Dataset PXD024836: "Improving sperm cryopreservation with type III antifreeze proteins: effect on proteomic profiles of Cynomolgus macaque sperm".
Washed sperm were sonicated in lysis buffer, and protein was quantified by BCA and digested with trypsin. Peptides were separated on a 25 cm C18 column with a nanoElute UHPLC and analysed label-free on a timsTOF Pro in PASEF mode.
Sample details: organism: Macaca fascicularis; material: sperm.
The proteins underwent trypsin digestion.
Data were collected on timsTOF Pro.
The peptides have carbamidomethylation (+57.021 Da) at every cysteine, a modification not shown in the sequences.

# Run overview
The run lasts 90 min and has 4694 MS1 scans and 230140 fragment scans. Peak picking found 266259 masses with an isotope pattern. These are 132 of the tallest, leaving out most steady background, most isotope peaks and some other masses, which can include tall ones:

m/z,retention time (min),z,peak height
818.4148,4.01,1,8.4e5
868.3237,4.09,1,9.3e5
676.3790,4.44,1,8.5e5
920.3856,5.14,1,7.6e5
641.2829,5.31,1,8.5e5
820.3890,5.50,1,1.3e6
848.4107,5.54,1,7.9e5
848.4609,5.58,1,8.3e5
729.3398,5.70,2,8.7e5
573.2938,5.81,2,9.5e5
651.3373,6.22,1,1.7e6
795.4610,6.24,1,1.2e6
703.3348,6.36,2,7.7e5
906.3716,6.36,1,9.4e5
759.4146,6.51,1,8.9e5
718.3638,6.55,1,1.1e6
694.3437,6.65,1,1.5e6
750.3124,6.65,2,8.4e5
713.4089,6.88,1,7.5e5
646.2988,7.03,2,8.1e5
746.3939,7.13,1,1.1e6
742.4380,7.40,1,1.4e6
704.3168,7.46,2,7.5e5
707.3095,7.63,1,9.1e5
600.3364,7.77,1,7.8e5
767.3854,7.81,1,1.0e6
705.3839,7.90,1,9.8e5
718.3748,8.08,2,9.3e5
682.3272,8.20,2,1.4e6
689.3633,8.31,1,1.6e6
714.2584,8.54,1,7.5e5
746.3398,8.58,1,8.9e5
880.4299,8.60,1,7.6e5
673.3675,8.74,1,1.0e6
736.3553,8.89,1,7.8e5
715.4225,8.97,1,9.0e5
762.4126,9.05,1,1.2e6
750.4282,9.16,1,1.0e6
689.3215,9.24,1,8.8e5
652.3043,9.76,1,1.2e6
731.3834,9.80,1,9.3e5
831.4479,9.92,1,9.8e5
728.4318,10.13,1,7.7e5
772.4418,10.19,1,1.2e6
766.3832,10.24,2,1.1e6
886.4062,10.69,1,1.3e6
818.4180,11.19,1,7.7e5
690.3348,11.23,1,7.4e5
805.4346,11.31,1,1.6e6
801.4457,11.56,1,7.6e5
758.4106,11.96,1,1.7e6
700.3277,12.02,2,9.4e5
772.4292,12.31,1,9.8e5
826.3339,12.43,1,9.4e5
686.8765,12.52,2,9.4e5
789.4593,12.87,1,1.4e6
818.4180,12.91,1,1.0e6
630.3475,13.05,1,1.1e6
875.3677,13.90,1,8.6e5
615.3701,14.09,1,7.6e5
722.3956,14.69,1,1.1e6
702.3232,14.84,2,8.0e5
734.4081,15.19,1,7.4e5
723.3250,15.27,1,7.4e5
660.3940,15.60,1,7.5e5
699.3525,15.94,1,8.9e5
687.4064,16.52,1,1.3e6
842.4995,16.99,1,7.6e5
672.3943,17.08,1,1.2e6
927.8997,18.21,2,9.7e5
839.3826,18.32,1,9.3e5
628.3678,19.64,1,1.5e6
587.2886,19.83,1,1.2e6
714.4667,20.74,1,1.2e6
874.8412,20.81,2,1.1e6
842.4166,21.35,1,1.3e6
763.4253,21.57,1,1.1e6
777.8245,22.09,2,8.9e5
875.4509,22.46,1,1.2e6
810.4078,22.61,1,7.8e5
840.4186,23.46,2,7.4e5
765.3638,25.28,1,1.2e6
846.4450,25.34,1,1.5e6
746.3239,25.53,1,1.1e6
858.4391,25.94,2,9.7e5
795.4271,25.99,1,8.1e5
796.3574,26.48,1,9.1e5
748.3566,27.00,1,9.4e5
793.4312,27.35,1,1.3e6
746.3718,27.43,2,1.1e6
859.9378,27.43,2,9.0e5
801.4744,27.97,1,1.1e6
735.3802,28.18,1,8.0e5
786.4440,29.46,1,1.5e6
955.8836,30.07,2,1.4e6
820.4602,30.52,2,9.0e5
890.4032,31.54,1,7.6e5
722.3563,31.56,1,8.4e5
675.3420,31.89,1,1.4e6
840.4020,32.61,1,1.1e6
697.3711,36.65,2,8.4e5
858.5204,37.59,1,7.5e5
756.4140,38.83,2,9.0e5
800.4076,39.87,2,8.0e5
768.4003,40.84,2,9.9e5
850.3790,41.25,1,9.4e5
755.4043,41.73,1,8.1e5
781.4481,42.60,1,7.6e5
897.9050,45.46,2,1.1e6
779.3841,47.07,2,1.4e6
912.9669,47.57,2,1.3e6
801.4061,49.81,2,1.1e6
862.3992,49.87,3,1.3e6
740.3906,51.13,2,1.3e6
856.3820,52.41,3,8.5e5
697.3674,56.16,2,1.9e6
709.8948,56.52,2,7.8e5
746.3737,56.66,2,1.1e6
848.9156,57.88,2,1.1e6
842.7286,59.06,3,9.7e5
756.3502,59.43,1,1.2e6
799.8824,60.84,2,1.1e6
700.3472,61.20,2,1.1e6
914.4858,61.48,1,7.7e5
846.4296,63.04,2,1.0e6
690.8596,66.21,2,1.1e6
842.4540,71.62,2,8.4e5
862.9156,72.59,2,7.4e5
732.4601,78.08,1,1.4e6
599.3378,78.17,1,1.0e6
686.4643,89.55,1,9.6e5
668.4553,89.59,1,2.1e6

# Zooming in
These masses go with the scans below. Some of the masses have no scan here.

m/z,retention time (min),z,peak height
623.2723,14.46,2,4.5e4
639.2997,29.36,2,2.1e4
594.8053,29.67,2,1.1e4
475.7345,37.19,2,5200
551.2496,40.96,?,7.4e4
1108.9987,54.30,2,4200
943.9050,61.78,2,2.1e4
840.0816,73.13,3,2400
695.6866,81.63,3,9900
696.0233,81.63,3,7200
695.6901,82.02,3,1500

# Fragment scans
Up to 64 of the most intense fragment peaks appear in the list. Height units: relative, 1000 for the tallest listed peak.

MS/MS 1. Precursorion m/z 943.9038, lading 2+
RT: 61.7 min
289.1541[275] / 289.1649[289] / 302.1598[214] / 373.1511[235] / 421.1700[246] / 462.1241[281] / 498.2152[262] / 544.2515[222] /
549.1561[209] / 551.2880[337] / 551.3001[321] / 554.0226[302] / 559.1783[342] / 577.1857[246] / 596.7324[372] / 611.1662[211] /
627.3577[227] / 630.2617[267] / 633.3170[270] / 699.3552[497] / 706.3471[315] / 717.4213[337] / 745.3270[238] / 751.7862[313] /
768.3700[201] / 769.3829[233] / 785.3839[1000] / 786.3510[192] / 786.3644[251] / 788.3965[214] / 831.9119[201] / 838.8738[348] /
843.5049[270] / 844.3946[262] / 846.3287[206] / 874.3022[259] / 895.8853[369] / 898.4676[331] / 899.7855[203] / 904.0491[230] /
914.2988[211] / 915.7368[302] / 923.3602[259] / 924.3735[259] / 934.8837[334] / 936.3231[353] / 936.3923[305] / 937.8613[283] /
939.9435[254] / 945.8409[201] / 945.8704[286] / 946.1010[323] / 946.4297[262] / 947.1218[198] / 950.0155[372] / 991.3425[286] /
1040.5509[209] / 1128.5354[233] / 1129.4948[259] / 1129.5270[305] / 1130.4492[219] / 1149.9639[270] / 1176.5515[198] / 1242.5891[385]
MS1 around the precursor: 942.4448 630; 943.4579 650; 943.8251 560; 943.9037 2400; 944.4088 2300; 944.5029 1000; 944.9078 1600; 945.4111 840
Best hit: PDGECSIDDLSFYVNR - 0.70
Annotated peaks: 289.16 = y_2, 551.29 = y_4, 559.18 = b_5, 768.37 = y_6-NH3, 785.38 = y_6, 846.33 = a_8, 874.30 = b_8, 898.47 = y_7, 934.88 = parent-H2O 2+, 1128.54 = y_9

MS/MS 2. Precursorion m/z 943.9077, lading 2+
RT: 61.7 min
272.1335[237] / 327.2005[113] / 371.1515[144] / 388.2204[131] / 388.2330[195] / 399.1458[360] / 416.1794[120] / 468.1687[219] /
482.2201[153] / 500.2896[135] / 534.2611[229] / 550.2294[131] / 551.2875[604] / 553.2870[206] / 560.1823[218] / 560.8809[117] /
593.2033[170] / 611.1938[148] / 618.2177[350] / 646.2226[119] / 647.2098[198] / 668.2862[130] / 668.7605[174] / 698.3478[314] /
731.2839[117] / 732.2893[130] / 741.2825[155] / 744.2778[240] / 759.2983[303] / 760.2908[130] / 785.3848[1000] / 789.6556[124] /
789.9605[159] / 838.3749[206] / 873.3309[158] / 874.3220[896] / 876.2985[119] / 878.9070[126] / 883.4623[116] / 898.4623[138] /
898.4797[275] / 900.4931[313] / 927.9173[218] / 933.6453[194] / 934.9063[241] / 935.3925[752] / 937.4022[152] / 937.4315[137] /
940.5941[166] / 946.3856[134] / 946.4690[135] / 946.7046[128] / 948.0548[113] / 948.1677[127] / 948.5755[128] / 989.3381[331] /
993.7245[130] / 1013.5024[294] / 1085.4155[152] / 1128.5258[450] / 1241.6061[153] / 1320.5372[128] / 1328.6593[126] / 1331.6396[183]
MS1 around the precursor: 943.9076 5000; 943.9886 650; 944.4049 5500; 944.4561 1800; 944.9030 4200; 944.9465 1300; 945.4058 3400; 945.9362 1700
Best hit: PDGECSIDDLSFYVNR - 0.99
Annotated peaks: 272.13 = y_2-NH3, 388.23 = y_3, 399.15 = b_4, 534.26 = y_4-NH3, 551.29 = y_4, 618.22 = a_6, 646.22 = b_6, 741.28 = b_7-H2O, 759.30 = b_7, 785.38 = y_6, 874.32 = b_8, 898.48 = y_7, 934.91 = parent-H2O 2+, 935.39 = parent-NH3 2+, 989.34 = b_9, 1013.50 = y_8, 1128.53 = y_9, 1241.61 = y_10, 1328.66 = y_11

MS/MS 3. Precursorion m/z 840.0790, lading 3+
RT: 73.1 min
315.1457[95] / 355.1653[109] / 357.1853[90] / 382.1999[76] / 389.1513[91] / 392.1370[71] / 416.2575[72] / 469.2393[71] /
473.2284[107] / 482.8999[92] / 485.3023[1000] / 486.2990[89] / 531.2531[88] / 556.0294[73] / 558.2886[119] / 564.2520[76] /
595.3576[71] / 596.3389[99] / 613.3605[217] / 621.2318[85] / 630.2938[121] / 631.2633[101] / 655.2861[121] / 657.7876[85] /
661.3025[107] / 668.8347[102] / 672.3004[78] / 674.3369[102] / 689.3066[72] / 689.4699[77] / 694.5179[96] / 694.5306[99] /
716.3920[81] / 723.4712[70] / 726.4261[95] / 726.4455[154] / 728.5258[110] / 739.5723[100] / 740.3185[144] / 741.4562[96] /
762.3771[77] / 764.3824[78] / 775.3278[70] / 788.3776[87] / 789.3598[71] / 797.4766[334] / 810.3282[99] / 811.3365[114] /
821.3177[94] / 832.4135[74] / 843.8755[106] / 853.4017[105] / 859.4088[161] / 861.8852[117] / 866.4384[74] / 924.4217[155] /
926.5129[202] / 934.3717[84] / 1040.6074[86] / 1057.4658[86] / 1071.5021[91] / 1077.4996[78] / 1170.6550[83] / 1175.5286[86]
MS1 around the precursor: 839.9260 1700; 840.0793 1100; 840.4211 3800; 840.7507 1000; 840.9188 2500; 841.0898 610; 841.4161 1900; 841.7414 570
Best hit: LDSASSQVATMQMELEALQPQLK - 0.90
Annotated peaks: 485.30 = y_4, 596.34 = y_5-NH3, 613.36 = y_5, 689.31 = b_7, 726.45 = y_6, 788.38 = b_8, 797.48 = y_7, 859.41 = b_9, 926.51 = y_8

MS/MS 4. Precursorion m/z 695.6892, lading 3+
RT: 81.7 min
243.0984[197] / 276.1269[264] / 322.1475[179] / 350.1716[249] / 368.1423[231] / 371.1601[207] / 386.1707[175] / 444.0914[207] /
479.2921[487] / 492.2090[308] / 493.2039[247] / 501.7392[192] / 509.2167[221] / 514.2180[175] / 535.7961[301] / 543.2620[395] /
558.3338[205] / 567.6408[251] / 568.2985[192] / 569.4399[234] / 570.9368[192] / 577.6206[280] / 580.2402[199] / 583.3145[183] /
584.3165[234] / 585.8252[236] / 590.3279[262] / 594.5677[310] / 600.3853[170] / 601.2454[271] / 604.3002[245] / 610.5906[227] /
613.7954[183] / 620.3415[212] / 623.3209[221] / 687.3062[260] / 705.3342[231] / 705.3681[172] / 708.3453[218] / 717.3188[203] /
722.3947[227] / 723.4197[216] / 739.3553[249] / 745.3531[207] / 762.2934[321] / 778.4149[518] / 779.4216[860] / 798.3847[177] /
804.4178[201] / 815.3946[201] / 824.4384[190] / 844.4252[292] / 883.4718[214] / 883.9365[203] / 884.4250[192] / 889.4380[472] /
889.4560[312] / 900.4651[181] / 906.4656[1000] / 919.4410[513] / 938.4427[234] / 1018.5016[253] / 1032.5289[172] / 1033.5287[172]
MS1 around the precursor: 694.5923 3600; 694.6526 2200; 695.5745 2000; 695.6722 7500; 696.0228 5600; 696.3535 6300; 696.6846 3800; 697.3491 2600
Best hit: (pyro)-EPAPDSGLLGLFQGQNPLLH - 0.40
Annotated peaks: 479.29 = y_4, 492.21 = b_5, 778.41 = y_7, 844.43 = b_9-H2O, 889.46 = y_8-NH3, 906.47 = y_8, 919.44 = b_10, 1032.53 = b_11, 1033.53 = b_11 13C

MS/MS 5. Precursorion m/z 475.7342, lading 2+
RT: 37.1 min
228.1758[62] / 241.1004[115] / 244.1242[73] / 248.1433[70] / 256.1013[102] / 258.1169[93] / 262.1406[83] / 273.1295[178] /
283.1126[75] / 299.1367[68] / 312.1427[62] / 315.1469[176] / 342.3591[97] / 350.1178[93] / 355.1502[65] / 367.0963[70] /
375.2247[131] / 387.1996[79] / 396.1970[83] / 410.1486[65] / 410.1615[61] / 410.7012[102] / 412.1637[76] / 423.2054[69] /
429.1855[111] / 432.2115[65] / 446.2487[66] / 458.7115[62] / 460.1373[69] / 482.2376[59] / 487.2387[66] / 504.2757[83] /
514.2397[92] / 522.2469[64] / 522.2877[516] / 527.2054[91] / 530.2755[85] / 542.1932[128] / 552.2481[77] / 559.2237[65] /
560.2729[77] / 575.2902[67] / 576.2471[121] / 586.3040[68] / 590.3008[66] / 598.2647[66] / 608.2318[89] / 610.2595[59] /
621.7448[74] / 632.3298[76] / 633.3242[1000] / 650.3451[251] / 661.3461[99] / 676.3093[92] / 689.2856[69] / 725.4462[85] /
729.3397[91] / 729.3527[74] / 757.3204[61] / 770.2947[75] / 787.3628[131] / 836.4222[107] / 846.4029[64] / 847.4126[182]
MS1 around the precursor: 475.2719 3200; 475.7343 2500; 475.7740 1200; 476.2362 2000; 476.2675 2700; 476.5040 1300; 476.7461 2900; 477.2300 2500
Best hit: NWQFIDK - 0.98
Annotated peaks: 244.12 = y_2-H2O, 262.14 = y_2, 273.13 = a_2, 283.11 = b_2-H2O, 375.22 = y_3, 412.16 = b_3-NH3, 429.19 = b_3, 504.28 = y_4-H2O, 522.29 = y_4, 559.22 = b_4-NH3, 575.29 = WQFI internal, 576.25 = b_4, 632.33 = y_5-H2O, 633.32 = y_5-NH3, 650.35 = y_5, 836.42 = y_6

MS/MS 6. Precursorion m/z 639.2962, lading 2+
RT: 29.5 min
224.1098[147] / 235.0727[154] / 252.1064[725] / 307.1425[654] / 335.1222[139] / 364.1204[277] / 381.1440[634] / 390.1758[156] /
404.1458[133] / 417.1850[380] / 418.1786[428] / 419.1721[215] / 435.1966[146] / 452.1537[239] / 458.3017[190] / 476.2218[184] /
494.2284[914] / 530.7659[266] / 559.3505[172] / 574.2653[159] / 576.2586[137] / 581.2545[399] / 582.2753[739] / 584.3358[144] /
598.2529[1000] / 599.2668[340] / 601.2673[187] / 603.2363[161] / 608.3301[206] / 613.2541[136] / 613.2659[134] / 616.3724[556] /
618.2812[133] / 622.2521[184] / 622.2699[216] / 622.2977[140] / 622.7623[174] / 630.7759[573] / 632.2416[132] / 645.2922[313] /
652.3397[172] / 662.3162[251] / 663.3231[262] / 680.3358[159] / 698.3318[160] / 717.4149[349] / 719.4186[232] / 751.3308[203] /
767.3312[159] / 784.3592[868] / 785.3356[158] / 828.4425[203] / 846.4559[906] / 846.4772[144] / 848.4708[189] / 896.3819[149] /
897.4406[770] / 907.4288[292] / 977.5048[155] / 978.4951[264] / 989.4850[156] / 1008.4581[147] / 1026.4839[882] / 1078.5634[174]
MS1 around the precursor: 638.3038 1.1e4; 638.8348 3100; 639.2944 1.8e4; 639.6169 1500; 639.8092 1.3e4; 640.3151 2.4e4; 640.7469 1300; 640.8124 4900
Best hit: NHEISVYQCK - 0.99
Annotated peaks: 224.11 = a_2, 252.11 = b_2, 307.14 = y_2, 364.12 = b_3-NH3, 381.14 = b_3, 417.19 = y_3-H2O, 418.18 = y_3-NH3, 435.20 = y_3, 452.15 = YQC internal, 476.22 = b_4-H2O, 494.23 = b_4, 581.25 = b_5, 582.28 = y_9 2+, 598.25 = y_4, 630.78 = parent-NH3 2+, 652.34 = a_6, 662.32 = b_6-H2O, 680.34 = b_6, 767.33 = y_6-NH3, 784.36 = y_6, 897.44 = y_7, 1008.46 = y_8-H2O, 1026.48 = y_8

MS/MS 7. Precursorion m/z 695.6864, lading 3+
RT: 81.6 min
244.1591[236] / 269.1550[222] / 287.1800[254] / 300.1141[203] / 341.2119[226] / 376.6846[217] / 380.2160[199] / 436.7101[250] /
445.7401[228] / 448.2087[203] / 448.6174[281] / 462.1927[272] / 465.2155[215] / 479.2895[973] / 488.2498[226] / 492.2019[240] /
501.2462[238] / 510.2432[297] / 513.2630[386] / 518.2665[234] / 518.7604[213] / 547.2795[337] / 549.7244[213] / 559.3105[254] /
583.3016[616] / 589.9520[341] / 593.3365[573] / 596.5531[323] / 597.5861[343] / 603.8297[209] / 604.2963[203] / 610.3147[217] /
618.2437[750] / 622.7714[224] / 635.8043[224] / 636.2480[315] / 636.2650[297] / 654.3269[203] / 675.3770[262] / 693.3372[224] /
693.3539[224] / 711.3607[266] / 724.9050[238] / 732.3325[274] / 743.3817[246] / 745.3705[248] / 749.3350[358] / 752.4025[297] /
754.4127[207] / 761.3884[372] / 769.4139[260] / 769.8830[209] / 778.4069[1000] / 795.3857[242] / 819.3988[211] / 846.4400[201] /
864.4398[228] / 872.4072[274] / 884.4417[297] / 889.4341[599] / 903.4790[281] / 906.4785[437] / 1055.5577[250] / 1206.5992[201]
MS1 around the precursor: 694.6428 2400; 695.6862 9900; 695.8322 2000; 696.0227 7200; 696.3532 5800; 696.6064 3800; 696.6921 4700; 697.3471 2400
Best hit: (pyro)-EPAPDSGLLGLFQGQNPLLH - 0.40
Annotated peaks: 269.16 = y_2, 300.11 = PDS internal, 341.21 = GLLG internal, 479.29 = y_4, 492.20 = b_5, 518.76 = y_9-NH3 2+, 583.30 = PDSGLL internal, 593.34 = y_5, 618.24 = b_7-H2O, 636.27 = b_7, 749.34 = b_8, 761.39 = y_7-NH3, 778.41 = y_7, 846.44 = y_16-NH3 2+, 889.43 = y_8-NH3, 903.48 = y_17 2+, 906.48 = y_8, 1206.60 = y_11-NH3

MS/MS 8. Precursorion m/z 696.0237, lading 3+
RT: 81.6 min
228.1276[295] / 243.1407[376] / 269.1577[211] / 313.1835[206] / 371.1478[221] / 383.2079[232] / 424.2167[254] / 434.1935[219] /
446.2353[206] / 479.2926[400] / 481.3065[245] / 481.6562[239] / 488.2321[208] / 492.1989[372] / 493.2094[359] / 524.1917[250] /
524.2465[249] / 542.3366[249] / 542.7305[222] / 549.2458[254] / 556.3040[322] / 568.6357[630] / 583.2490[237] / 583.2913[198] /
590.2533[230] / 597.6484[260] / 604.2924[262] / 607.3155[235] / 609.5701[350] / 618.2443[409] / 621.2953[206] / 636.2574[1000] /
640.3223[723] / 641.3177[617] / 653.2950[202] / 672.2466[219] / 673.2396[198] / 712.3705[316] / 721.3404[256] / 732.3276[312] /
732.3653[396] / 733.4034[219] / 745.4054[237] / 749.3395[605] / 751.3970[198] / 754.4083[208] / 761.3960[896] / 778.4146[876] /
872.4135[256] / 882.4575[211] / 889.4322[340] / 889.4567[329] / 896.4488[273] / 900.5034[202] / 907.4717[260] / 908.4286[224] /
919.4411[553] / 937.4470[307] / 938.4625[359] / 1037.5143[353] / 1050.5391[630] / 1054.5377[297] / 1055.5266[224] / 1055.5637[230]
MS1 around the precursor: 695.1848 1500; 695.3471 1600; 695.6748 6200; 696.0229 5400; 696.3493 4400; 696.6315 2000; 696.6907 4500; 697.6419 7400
Best hit: EPAPDSGLLGLFQ(-nh3)GQNPLLH - 0.25; else EPAPDSGLLGLFQGQN(-nh3)PLLH - 0.10; else EPAPDSGLLGLFQGQ(-nh3)NPLLH - 0.05
Annotated peaks (top candidate): 269.16 = y_2, 479.29 = y_4, 492.20 = b_5-H2O, 636.26 = b_7-H2O, 745.41 = y_14 2+, 749.34 = b_8-H2O, 761.40 = y_7-NH3, 778.41 = y_7, 872.41 = y_8-NH3, 889.46 = y_8, 919.44 = b_10-H2O, 937.45 = b_10, 1050.54 = b_11

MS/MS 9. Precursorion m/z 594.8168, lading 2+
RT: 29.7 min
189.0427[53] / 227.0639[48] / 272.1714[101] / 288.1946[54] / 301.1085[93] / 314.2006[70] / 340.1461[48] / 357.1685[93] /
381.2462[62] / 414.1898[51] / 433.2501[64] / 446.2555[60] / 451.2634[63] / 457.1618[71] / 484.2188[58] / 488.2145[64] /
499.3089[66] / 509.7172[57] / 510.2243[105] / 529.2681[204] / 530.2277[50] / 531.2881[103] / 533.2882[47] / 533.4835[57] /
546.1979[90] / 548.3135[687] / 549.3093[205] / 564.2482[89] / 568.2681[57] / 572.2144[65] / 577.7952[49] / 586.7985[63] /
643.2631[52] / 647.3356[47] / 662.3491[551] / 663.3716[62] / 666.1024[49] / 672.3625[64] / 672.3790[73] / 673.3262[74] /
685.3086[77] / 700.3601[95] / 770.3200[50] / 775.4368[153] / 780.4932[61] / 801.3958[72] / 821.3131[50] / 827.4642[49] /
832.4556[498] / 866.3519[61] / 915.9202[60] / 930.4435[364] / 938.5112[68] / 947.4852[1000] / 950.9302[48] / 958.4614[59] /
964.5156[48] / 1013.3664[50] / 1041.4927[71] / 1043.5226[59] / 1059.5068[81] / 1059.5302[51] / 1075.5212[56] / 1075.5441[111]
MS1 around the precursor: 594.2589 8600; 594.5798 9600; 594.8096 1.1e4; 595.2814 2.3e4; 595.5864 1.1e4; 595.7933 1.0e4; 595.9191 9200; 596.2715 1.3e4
Best hit: IQDGLNPYLR - 0.99
Annotated peaks: 301.11 = QDG internal, 340.15 = b_3-NH3, 357.17 = b_3, 414.19 = b_4, 433.25 = y_3-H2O, 451.26 = y_3, 529.27 = y_9-H2O 2+, 531.29 = y_4-NH3, 548.31 = y_4, 662.35 = y_5, 775.44 = y_6, 832.46 = y_7, 947.49 = y_8, 1075.54 = y_9

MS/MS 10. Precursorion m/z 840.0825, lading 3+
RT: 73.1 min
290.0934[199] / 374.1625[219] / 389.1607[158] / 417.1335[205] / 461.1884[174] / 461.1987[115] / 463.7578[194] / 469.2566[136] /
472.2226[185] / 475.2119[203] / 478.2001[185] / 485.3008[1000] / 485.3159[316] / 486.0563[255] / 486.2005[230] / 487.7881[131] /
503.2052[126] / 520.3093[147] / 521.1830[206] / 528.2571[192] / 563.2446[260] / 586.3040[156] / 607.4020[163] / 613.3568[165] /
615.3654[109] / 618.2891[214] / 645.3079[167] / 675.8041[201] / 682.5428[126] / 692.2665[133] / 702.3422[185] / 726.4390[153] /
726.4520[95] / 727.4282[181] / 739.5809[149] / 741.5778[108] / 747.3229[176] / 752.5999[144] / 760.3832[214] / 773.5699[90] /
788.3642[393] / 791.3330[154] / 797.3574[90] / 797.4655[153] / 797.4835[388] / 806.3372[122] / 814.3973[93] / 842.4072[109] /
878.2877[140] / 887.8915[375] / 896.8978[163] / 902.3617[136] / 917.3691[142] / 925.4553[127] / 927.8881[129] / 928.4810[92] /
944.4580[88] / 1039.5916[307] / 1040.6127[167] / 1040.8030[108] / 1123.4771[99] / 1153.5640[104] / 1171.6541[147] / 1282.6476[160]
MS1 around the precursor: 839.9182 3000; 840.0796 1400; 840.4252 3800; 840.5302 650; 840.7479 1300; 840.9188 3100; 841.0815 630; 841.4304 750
The same precursor as scan 3 and at about the same time. The peaks in common include that scan's b_8, y_4, y_5, y_6 and y_7.
Best hit: LDSASSQVATMQMELEALQPQLK - 0.90
Annotated peaks: 463.76 = y_8 2+, 485.30 = y_4, 520.31 = y_9 2+, 613.36 = y_5, 726.45 = y_6, 788.36 = b_8, 797.48 = y_7, 1039.59 = y_9, 1282.65 = y_11-NH3

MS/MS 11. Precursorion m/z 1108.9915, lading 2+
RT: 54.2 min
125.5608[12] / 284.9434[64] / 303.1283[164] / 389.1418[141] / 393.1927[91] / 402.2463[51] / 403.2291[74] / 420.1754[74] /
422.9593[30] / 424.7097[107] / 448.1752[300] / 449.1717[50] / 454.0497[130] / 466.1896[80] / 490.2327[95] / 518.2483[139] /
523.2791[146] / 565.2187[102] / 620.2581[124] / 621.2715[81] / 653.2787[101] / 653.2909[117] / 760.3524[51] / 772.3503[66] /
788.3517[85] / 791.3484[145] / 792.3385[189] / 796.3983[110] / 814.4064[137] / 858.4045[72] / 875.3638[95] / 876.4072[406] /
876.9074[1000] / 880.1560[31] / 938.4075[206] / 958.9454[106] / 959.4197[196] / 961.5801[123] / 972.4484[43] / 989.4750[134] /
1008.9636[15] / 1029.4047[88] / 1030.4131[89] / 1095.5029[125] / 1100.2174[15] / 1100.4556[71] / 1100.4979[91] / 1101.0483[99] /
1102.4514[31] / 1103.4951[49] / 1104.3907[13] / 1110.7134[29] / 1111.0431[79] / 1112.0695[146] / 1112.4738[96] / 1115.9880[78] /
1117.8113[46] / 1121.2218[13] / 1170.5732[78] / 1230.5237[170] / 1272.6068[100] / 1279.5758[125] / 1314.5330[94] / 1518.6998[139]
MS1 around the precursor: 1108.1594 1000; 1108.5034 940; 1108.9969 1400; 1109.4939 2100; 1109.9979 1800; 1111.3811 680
Best hit: SNTYPGPASLQYFSGEDLDR - 0.80
Annotated peaks: 303.13 = b_3, 403.23 = y_3, 448.18 = b_4-H2O, 449.17 = b_4-NH3, 466.19 = b_4, 518.25 = y_4, 523.28 = PGPASL internal, 620.26 = b_6, 760.35 = a_8, 788.35 = b_8, 791.35 = y_7, 876.41 = y_16 2+, 938.41 = y_8, 1100.50 = parent-NH3 2+, 1279.58 = b_12

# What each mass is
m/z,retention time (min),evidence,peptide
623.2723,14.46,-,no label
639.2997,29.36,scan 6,NHEISVYQCK
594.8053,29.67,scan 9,IQDGLNPYLR
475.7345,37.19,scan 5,NWQFIDK
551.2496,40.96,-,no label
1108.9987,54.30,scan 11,SNTYPGPASLQYFSGEDLDR (uncertain)
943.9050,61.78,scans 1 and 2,PDGECSIDDLSFYVNR
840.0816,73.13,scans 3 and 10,LDSASSQVATMQMELEALQPQLK
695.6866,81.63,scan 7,(pyro)-EPAPDSGLLGLFQGQNPLLH (only a guess)
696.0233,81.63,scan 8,EPAPDSGLLGLFQ(-nh3)GQNPLLH (only a guess)
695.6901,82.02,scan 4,(pyro)-EPAPDSGLLGLFQGQNPLLH (only a guess)